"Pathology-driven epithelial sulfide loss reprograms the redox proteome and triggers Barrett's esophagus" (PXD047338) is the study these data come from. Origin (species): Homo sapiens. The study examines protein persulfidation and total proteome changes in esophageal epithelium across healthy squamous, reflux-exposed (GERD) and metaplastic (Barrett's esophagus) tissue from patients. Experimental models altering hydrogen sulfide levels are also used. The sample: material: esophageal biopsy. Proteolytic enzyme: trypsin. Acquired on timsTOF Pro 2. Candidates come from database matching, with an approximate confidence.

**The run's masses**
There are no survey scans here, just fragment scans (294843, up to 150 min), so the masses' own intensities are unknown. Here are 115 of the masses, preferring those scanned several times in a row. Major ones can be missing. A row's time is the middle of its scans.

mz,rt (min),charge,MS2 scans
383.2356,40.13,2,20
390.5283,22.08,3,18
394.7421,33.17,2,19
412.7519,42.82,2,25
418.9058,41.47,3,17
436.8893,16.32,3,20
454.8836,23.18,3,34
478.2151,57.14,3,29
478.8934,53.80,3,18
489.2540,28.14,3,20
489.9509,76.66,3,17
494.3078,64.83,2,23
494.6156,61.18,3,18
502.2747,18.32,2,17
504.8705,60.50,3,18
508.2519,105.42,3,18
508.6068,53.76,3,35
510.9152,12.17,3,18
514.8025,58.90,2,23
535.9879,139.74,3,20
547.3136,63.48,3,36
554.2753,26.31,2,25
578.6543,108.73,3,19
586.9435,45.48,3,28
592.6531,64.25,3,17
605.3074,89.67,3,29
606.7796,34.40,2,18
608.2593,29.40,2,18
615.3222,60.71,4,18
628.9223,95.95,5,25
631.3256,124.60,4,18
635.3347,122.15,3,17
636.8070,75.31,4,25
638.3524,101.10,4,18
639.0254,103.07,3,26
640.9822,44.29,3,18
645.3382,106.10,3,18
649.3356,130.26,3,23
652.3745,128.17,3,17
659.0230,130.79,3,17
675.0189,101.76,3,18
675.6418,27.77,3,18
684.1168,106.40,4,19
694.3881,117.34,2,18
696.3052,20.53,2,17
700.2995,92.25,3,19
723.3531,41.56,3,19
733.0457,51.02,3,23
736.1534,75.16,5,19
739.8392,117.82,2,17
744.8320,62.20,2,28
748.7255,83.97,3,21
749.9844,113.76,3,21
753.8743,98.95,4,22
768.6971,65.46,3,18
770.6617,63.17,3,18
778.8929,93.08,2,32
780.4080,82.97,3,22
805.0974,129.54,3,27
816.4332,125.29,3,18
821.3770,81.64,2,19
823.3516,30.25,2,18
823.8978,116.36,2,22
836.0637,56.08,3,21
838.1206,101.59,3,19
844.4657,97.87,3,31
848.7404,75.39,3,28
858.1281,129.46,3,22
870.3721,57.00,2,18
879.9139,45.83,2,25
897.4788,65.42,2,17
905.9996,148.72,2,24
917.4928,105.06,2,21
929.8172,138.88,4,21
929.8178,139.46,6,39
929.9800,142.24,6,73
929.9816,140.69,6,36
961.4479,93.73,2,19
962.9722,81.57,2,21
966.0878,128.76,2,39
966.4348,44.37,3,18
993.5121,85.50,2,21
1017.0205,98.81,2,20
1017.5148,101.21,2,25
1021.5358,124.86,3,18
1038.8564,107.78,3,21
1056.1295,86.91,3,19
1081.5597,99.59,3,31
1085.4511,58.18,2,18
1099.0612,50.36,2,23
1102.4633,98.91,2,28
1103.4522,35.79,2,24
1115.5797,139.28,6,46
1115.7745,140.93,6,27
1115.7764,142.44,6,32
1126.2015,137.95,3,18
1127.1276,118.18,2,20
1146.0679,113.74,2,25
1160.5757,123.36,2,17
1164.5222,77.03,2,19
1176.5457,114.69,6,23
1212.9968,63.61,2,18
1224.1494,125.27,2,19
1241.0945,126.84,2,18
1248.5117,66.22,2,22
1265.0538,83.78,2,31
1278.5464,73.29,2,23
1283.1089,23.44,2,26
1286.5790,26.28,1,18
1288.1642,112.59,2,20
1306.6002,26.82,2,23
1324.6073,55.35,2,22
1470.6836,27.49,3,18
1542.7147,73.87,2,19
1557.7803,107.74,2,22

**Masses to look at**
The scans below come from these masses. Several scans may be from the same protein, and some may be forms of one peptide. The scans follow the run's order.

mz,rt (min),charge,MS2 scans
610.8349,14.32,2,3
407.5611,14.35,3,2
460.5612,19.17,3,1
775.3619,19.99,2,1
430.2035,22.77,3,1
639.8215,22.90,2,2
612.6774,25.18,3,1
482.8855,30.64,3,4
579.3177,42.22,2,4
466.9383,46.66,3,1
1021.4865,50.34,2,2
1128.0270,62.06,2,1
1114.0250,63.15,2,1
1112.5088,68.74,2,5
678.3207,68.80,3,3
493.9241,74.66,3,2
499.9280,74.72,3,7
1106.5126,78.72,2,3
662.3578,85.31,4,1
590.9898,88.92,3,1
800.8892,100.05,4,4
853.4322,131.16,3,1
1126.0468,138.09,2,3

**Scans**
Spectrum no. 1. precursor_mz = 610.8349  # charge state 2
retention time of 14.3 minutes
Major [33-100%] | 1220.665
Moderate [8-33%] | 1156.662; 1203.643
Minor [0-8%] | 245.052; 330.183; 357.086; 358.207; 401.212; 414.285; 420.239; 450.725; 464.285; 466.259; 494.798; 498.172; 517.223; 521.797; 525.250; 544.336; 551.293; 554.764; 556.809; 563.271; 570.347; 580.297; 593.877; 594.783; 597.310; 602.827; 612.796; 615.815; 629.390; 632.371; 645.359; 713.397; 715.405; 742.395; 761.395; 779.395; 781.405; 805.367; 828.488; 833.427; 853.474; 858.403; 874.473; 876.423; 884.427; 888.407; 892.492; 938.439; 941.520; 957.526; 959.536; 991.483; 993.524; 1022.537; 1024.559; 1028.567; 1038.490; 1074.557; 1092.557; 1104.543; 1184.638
First choice: KAEIM[Oxidation]ESIKR
Assignment confidence: fairly confident
From: Structural maintenance of chromosomes protein 1A (SMC1A, Q14683)
Interpreted peaks: b8-H2O(2+) 450.73; y5 632.37; y6-CH4SO 715.41; y6-H2O 761.40; y6 779.40; b7 805.37; y7-CH4SO 828.49; y7-H2O 874.47; y7 892.49; y8-CH4SO 957.53; y9-CH4SO 1028.57; y9-H2O 1074.56; y9 1092.56

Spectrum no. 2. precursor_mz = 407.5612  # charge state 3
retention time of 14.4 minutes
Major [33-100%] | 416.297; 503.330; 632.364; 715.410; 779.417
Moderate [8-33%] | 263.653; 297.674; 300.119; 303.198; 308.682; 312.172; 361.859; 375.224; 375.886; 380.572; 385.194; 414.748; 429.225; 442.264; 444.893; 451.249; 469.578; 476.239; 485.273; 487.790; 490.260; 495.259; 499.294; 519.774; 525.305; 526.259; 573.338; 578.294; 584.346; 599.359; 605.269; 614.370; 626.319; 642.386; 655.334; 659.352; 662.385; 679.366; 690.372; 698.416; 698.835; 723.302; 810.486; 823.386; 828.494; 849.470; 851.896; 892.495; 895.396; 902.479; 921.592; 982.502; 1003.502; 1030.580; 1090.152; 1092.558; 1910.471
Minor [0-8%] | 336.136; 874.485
The same neutral mass as scan 1, in a different charge state and at about the same time. The peaks in common include that scan's y5, y7 and y9.
First choice: KAEIM[Oxidation]ESIKR
Assignment confidence: confident
From: Structural maintenance of chromosomes protein 1A (SMC1A, Q14683)
Interpreted peaks: y3 416.30; b4 442.26; y4 503.33; b5-CH4SO 525.31; y5-H2O 614.37; y5 632.36; y6-CH4SO 715.41; y6 779.42; y7-CH4SO 828.49; y7-H2O 874.49; y7 892.50; y9 1092.56

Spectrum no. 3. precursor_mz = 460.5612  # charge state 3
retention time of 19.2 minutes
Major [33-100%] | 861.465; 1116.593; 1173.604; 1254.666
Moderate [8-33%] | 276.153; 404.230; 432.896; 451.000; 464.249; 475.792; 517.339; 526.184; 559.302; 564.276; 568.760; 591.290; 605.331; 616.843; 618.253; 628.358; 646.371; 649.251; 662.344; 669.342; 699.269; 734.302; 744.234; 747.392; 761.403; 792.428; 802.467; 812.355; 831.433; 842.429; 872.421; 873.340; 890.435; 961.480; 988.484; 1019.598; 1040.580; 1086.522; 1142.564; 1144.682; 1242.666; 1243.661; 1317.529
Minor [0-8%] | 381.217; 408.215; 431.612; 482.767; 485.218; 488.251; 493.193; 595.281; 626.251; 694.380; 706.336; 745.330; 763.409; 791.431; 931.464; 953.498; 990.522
First choice: M[Oxidation]DKVEDELKEK
Assignment confidence: confident
From: Structural maintenance of chromosomes protein 1A (SMC1A, Q14683)
Interpreted peaks: y2 276.15; y4 517.34; y9(2+) 559.30; y5-H2O 628.36; y5 646.37; b6 734.30; y6 761.40; y7-H2O 872.42; y7 890.44; b9-H2O 1086.52

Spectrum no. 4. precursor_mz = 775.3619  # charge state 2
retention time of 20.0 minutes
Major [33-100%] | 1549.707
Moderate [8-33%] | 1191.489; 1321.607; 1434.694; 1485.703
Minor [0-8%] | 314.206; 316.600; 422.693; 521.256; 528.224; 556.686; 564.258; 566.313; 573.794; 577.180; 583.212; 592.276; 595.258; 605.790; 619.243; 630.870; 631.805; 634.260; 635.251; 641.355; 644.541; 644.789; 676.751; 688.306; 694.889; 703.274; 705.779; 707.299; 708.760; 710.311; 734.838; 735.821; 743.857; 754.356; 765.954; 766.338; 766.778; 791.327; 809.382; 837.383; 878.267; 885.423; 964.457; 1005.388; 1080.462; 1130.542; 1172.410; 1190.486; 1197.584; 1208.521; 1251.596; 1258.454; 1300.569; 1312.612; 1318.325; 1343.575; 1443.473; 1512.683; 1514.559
First choice: DLIQDQNM[Oxidation]DEKGK
Assignment confidence: fairly confident
From: Pinin (PNN, Q9H307)
Interpreted peaks: a3 314.21; b7-H2O 809.38; y7 837.38; y9 1080.46; y10-NH3 1191.49; y10 1208.52; y11 1321.61; y12 1434.69

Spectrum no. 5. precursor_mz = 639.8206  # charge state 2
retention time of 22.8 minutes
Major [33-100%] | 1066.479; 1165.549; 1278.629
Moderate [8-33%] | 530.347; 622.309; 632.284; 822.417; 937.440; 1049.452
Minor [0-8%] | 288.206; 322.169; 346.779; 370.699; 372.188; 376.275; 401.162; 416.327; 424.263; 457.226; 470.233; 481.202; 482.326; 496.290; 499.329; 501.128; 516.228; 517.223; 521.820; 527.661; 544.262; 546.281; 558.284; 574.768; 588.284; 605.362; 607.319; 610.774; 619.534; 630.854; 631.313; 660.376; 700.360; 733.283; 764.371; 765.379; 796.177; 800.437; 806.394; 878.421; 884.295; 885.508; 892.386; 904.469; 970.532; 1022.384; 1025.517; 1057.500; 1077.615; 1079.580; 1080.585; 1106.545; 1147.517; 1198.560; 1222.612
First choice: LVEDM[Dioxidation]ENKIR
Assignment confidence: fairly confident
From: F-actin-capping protein subunit beta (CAPZB, P47756)
Interpreted peaks: y2 288.21; int. ENK 372.19; b4 457.23; y4 530.35; b9-NH3(2+) 544.26; y9-NH3(2+) 574.77; parent-NH3(2+) 631.31; y6 822.42; y7 937.44; y8-NH3 1049.45; y8 1066.48; y9 1165.55; parent 1278.63

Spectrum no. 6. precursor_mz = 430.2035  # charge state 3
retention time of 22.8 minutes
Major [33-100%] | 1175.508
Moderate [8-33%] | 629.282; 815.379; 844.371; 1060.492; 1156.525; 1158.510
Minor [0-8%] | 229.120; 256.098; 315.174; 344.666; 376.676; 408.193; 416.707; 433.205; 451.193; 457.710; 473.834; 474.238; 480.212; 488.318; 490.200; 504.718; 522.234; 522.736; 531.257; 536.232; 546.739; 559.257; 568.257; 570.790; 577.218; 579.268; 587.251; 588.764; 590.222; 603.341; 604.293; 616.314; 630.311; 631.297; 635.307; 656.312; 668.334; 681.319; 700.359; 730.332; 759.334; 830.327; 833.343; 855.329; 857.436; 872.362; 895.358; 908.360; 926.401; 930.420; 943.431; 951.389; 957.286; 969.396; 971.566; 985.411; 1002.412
First choice: LDNNWGREER
Assignment confidence: fairly confident
From: Galectin-3 (LGALS3, P17931)
Interpreted peaks: b2 229.12; y6-NH3(2+) 408.19; y6(2+) 416.71; y3 433.21; y8-NH3(2+) 522.23; y6-NH3 815.38; y8 1060.49

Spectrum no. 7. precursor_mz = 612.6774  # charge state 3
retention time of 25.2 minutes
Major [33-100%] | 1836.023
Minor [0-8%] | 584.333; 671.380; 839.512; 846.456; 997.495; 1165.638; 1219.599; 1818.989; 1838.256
First choice: KLTGRDPNDVRPIQAR
Assignment confidence: tentative
From: Pinin (PNN, Q9H307), if the peptide is right
Interpreted peaks: b6 671.38; y7 839.51; b9 997.50; y10 1165.64; parent 1836.02

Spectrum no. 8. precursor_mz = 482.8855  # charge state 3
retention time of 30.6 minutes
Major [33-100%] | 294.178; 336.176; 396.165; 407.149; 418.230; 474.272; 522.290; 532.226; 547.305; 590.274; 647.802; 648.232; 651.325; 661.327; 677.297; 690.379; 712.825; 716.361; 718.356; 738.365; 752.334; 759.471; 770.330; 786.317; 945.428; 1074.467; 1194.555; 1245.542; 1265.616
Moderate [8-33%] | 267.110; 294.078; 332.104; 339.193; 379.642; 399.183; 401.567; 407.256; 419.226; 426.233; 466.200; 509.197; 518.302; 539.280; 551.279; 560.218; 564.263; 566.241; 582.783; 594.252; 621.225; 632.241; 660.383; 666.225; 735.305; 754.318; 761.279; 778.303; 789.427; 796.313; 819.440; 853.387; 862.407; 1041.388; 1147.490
First choice: AEHQQDSEDLFK
Assignment confidence: confident
From: SUN domain-containing protein 2 (SUN2, Q9UH99)
Interpreted peaks: y2 294.18; y3 407.26; b4 466.20; y4 522.29; b5 594.25; y5 651.33; y6 738.37; b7-H2O 778.30; b7 796.31; y7 853.39

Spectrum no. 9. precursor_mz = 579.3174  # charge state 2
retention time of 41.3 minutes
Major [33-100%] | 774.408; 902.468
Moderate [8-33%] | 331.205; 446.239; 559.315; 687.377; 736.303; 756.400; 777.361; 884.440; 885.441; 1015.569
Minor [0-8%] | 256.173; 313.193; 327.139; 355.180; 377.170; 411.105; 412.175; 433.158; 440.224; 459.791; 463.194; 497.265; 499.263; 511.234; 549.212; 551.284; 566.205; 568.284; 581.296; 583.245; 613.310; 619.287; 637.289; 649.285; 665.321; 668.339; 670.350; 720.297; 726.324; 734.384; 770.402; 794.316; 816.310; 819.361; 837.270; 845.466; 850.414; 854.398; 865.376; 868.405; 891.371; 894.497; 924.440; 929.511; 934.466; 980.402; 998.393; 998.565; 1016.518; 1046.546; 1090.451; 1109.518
First choice: AAIQSQLDGVR
Assignment confidence: confident
From: Exocyst complex component 3 (EXOC3, O60645)
Interpreted peaks: y3 331.21; y4 446.24; y5 559.32; b6-H2O 581.30; y6-NH3 670.35; y6 687.38; y7-H2O 756.40; y7 774.41; b9 884.44; y8-NH3 885.44; y8 902.47; y9 1015.57

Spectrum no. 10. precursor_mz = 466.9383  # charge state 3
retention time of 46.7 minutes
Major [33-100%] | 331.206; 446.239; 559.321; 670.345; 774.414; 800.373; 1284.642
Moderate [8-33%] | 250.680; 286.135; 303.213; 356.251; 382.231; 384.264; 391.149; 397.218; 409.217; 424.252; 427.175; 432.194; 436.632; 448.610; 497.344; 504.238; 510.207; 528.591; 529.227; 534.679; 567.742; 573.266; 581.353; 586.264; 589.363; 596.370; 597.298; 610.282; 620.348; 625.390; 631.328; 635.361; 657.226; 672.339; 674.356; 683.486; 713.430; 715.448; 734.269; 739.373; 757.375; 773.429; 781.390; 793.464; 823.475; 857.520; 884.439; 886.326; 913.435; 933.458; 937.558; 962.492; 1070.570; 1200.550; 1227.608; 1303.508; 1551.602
Relative to scan 9, this peptide measures about 241.17 Da heavier. Shared peaks include scan 9's y3, y4, y5 and y7.
First choice: LKAAIQSQLDGVR
Assignment confidence: confident
From: Exocyst complex component 3 (EXOC3, O60645)
Interpreted peaks: y3 331.21; b4 384.26; y4 446.24; b5 497.34; y5 559.32; y6-NH3 670.35; y7-NH3 757.38; y7 774.41; b8-NH3 823.48

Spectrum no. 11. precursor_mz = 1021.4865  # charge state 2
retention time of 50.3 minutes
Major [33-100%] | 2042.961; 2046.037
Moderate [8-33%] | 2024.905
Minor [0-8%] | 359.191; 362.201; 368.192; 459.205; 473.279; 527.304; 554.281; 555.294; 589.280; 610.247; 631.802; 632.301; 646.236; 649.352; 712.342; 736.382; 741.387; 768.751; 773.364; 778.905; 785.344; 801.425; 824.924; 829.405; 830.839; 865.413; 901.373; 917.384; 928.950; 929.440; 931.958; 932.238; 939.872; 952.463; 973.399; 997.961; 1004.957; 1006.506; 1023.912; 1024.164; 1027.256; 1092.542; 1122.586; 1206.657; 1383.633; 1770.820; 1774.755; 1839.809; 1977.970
First choice: ALSNSVSNM[Oxidation]GLSESSSLGSAK
Assignment confidence: fairly confident
From: Forkhead box protein O3 (FOXO3, O43524)
Interpreted peaks: y4 362.20; b4-H2O 368.19; y7 649.35; y8 736.38; b8 773.36; y9 865.41; y19(2+) 929.44; y10 952.46; y12 1122.59; y14 1383.63; y18 1770.82; y19-H2O 1839.81

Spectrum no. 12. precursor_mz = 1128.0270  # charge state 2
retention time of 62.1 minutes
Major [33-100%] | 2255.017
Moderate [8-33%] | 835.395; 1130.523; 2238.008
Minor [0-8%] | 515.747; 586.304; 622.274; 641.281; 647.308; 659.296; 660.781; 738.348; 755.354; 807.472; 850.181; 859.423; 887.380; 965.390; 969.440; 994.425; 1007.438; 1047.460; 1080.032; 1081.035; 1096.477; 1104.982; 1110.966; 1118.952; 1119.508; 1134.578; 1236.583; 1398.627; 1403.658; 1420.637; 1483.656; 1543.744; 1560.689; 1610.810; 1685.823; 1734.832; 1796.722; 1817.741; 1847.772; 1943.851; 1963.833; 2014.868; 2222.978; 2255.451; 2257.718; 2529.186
First choice: QLNSESLSQW[Dioxidation]TNPSTM[Oxidation]ANAK
Assignment confidence: doubtful
From: Serpin B5 (SERPINB5, P36952), if the peptide is right
Interpreted peaks: b6-H2O 641.28; b6 659.30; y7 738.35; b7-NH3 755.35; y8 835.40; b8 859.42; y18(2+) 1007.44; parent-NH3(2+) 1119.51; b12 1420.64; y13 1483.66; parent 2255.02

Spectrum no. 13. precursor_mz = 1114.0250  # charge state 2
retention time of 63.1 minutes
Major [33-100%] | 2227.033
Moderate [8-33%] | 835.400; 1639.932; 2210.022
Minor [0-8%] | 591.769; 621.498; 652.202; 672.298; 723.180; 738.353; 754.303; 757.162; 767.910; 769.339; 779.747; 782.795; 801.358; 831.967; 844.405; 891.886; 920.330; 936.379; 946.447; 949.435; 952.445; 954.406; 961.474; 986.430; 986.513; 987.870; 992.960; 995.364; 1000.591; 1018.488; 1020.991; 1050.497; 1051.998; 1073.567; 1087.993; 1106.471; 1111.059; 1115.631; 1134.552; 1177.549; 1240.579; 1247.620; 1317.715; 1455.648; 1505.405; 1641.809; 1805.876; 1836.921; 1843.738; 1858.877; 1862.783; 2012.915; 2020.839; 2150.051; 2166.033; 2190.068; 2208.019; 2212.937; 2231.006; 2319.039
First choice: QLNSESLSQW[Trp->Kynurenin]TNPSTM[Oxidation]ANAK
Assignment confidence: tentative
From: Serpin B5 (SERPINB5, P36952), if the peptide is right
Interpreted peaks: y7 738.35; y8 835.40; y9 949.44; y10 1050.50; b10 1177.55; y11 1240.58; y13 1455.65; parent 2227.03

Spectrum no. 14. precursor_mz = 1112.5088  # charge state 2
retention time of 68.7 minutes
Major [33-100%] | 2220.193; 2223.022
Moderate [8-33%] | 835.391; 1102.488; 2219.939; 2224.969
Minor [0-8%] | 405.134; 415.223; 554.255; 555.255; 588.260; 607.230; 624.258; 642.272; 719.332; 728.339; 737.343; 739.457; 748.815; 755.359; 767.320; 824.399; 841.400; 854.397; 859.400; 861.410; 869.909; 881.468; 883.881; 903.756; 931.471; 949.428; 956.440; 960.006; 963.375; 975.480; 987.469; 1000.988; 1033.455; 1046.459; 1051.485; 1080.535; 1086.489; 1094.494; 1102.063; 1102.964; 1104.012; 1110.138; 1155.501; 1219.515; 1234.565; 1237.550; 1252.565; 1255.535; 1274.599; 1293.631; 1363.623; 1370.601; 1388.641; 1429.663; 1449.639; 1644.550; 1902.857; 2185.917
First choice: QLNSESLSQWTN[Deamidated]PSTM[Oxidation]ANAK
Assignment confidence: leaning
From: Serpin B5 (SERPINB5, P36952), if the peptide is right
Interpreted peaks: b5-H2O 554.26; b6-NH3 642.27; b7-NH3 755.36; y8 835.39; b8-H2O 841.40; b8 859.40; b9 987.47; y10-H2O 1033.46; y10 1051.49; parent-NH3(2+) 1104.01; y11 1237.55; b11 1274.60; y13-CH4SO 1388.64

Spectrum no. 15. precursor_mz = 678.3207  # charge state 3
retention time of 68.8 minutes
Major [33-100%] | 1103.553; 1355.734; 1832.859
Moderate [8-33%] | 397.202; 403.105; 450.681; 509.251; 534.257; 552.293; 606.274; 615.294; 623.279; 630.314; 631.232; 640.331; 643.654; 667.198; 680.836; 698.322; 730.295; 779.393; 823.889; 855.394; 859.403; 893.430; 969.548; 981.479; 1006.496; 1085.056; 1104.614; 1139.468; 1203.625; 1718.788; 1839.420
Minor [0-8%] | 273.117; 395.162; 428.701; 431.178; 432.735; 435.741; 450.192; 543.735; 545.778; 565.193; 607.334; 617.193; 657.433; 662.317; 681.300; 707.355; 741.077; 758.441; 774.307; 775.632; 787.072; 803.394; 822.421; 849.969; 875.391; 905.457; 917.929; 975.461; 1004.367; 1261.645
First choice: SLDDDLDGVPLDATEDSKK
Assignment confidence: fairly confident
From: U2 snRNP-associated SURP motif-containing protein (U2SURP, O15042)
Interpreted peaks: b4 431.18; y10(2+) 552.29; y6 707.36; b7 774.31; y16(2+) 859.40; y8 893.43; y9 1006.50; y10 1103.55; y17 1832.86

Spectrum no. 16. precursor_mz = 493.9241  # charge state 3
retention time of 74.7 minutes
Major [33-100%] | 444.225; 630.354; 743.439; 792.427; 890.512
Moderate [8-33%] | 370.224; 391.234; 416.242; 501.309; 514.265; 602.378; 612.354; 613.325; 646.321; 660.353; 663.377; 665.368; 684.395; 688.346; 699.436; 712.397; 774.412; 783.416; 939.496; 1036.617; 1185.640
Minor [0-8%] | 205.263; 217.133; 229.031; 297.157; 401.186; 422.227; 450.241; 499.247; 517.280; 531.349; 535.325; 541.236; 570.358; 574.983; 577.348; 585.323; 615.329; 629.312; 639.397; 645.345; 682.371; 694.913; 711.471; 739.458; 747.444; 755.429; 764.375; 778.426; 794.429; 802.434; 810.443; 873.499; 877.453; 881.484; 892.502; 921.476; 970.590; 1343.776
First choice: QS[Dehydrated]VFPFESGKPFK
Assignment confidence: leaning
From: Galectin-3 (LGALS3, P17931), if the peptide is right
Interpreted peaks: b3 297.16; y3 391.23; b4 444.23; int. PFESGK 646.32; a6 660.35; y6 663.38; b6 688.35; y7-H2O 774.41; y7 792.43; y8-H2O 921.48; y8 939.50

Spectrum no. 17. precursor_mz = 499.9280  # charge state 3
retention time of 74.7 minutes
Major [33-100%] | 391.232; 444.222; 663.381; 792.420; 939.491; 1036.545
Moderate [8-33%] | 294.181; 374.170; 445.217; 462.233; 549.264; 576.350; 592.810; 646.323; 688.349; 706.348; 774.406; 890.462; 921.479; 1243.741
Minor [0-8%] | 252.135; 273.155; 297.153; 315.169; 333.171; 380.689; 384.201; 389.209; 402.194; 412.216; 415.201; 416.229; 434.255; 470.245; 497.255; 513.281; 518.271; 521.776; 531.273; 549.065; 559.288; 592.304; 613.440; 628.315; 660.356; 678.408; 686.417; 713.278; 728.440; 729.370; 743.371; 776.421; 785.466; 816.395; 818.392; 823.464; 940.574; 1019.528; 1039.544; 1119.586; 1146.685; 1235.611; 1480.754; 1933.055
First choice: QSVFPFESGKPFK
Assignment confidence: confident
From: Galectin-3 (LGALS3, P17931)
Interpreted peaks: int. SGK 273.16; y2 294.18; b3-H2O 297.15; b3 315.17; int. PFE 374.17; y3 391.23; int. ESGK 402.19; b4-H2O 444.22; b4 462.23; y8(2+) 470.25; b5 559.29; y5 576.35; y10(2+) 592.30; y6 663.38; b6-H2O 688.35; b6 706.35; y7-H2O 774.41; y7 792.42; y8-H2O 921.48; y8 939.49; y9-NH3 1019.53; y9 1036.55

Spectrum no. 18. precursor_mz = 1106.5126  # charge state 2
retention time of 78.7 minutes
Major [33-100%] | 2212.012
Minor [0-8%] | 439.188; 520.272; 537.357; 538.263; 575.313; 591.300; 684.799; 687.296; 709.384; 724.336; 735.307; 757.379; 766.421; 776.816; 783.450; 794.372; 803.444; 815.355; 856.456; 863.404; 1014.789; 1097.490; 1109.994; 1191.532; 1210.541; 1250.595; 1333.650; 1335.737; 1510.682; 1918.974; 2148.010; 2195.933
First choice: ELGGESNFGDALLDAGESM[Oxidation]KR
Assignment confidence: tentative
From: Endophilin-A2 (SH3GL1, Q99961), if the peptide is right
Interpreted peaks: b7 687.30; y7 794.37; parent-H2O(2+) 1097.49; parent 2212.01

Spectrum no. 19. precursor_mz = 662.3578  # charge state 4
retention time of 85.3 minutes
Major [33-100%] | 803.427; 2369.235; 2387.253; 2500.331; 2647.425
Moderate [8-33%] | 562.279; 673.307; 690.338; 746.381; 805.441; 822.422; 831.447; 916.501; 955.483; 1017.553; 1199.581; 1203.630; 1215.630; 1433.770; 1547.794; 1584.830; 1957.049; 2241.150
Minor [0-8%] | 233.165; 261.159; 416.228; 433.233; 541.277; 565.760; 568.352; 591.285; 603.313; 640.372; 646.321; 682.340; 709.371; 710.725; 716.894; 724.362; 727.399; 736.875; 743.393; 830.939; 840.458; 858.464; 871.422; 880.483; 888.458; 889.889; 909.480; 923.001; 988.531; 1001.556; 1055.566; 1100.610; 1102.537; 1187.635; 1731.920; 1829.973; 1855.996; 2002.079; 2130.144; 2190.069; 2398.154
First choice: FLEQQNKVLETKWALLQEQGSR with an M+1 precursor
Assignment confidence: tentative
From: Keratin, type II cytoskeletal 75 (KRT75, O95678) (or a close relative), a common contaminant, if the peptide is right
Interpreted peaks: a2 233.17; b2 261.16; b5 646.32; b14(2+) 858.46; b7-NH3 871.42; b7 888.46; y9 1001.56; y18-H2O(2+) 1055.57; b9 1100.61; y10 1187.64

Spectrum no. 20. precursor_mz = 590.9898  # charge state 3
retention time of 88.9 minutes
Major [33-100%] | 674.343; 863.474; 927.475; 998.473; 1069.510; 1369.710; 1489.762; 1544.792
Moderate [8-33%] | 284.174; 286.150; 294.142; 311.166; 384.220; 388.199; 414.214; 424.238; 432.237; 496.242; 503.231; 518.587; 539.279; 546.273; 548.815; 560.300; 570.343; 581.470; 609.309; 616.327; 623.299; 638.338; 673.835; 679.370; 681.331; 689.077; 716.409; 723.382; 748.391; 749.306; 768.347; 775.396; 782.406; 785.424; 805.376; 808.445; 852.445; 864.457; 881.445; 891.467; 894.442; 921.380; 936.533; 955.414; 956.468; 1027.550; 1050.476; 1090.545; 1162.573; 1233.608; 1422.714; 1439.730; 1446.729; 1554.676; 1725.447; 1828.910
First choice: ILVVNAAYFVGKWM[Dioxidation]K
Assignment confidence: doubtful
Also possible: ILVVNAAYFVGKW[Dioxidation]MK (doubtful)
From: Serpin B5 (SERPINB5, P36952), if the peptide is right
Interpreted peaks under the best match: y11(2+) 673.84; y5 681.33; y7 927.48; y8 1090.55; y13 1544.79

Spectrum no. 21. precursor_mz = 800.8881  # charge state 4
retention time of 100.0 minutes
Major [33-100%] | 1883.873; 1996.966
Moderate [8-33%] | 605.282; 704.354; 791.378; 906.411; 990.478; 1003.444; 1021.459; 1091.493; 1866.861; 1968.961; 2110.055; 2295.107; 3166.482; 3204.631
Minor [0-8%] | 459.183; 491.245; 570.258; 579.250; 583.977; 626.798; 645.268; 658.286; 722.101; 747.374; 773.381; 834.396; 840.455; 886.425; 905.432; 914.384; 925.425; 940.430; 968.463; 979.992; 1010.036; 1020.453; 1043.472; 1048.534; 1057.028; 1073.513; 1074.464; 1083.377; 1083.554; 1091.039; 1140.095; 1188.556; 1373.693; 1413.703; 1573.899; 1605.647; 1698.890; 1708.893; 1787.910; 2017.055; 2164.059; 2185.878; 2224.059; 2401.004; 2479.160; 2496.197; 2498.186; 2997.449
First choice: GQINNSIKDLTDGHFENILADNSVNDQTK
Assignment confidence: fairly confident
From: Serpin B5 (SERPINB5, P36952)
Interpreted peaks: int. NDQT 459.18; y4 491.25; y5 605.28; y6 704.35; b14(2+) 747.37; y7-H2O 773.38; y7 791.38; y8 905.43; b18-NH3(2+) 990.48; y9-NH3 1003.44; y9 1020.45; y10-NH3 1074.46; b20(2+) 1091.04; y10 1091.49; y13-H2O 1413.70; b17-NH3 1866.86; b17 1883.87; a18 1968.96; b18 1996.97; b19 2110.06; b20-NH3 2164.06; b23-H2O 2479.16; y27-H2O 2997.45

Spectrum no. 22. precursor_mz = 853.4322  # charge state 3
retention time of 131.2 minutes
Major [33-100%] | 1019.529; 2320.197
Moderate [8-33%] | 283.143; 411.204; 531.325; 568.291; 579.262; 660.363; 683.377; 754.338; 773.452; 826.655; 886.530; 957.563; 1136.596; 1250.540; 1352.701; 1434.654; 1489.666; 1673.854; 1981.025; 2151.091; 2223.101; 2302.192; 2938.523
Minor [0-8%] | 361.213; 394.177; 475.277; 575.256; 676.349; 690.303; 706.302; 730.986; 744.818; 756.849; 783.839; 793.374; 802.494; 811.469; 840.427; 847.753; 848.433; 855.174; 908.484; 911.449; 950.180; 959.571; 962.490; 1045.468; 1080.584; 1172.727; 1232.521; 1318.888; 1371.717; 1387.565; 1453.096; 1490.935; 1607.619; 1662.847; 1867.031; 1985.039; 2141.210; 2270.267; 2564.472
First choice: unassigned

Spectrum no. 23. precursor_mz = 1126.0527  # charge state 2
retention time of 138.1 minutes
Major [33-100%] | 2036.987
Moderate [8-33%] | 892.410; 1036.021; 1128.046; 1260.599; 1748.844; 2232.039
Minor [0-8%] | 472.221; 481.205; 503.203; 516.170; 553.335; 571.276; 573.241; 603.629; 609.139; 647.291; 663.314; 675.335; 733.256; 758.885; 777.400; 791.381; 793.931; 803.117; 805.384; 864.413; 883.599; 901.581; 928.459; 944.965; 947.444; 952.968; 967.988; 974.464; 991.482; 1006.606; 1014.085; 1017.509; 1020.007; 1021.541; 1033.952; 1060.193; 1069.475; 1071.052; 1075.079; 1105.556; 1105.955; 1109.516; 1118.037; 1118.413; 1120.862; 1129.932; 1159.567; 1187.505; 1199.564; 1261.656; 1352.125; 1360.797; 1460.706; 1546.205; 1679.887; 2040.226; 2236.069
First choice: DVPFGFQTVTSDVNKLSSFY
Assignment confidence: fairly confident
From: Serpin B5 (SERPINB5, P36952)
Interpreted peaks: y4 503.20; y10-H2O(2+) 571.28; b6 663.31; b7 791.38; b8 892.41; b18-H2O(2+) 952.97; b9-NH3 974.46; b9 991.48; y10 1159.57; y11 1260.60; y13 1460.71; b16 1748.84; y18 2036.99

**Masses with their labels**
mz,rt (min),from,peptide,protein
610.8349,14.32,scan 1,KAEIM[Oxidation]ESIKR,SMC1A
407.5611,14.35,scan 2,KAEIM[Oxidation]ESIKR,SMC1A
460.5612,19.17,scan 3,M[Oxidation]DKVEDELKEK,SMC1A
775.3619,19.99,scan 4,DLIQDQNM[Oxidation]DEKGK,PNN
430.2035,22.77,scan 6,LDNNWGREER,LGALS3
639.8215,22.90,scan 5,LVEDM[Dioxidation]ENKIR,CAPZB
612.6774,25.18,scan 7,KLTGRDPNDVRPIQAR (uncertain),"PNN, if the peptide is right"
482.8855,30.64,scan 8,AEHQQDSEDLFK,SUN2
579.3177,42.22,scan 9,AAIQSQLDGVR,EXOC3
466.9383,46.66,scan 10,LKAAIQSQLDGVR,EXOC3
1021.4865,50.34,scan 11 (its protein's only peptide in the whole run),ALSNSVSNM[Oxidation]GLSESSSLGSAK,FOXO3 (rests on one peptide)
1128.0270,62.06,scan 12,QLNSESLSQW[Dioxidation]TNPSTM[Oxidation]ANAK (only a guess),"SERPINB5, if the peptide is right"
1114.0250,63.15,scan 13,QLNSESLSQW[Trp->Kynurenin]TNPSTM[Oxidation]ANAK (only a guess),"SERPINB5, if the peptide is right"
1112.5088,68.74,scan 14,QLNSESLSQWTN[Deamidated]PSTM[Oxidation]ANAK (uncertain),"SERPINB5, if the peptide is right"
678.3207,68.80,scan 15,SLDDDLDGVPLDATEDSKK,U2SURP
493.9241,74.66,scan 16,QS[Dehydrated]VFPFESGKPFK (uncertain),"LGALS3, if the peptide is right"
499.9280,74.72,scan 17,QSVFPFESGKPFK,LGALS3
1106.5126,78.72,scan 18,ELGGESNFGDALLDAGESM[Oxidation]KR (uncertain),"SH3GL1, if the peptide is right"
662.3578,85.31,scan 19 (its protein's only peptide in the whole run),FLEQQNKVLETKWALLQEQGSR with an M+1 precursor (uncertain),"KRT75 (or a close relative), a contaminant, if the peptide is right (rests on one peptide)"
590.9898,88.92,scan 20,ILVVNAAYFVGKWM[Dioxidation]K (only a guess),"SERPINB5, if the peptide is right"
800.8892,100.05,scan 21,GQINNSIKDLTDGHFENILADNSVNDQTK,SERPINB5
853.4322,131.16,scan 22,no label,-
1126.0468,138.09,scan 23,DVPFGFQTVTSDVNKLSSFY,SERPINB5

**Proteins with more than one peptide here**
- Scans 1, 2 and 3: 2 peptides of Structural maintenance of chromosomes protein 1A (SMC1A, Q14683). These scans cover residues 256-266 and 500-509 of its 1233 residues.
- Scans 6 and 17: 2 peptides of Galectin-3 (LGALS3, P17931). These scans cover residues 177-199 of its 250 residues. Scan 16 may belong here too.
- Scans 9 and 10: 2 peptides of Exocyst complex component 3 (EXOC3, O60645). These scans cover residues 47-59 of its 745 residues.
- Scans 21 and 23: 2 peptides of Serpin B5 (SERPINB5, P36952). These scans cover residues 65-84 and 130-158 of its 375 residues. Scans 12, 13, 14 and 20 may belong here too.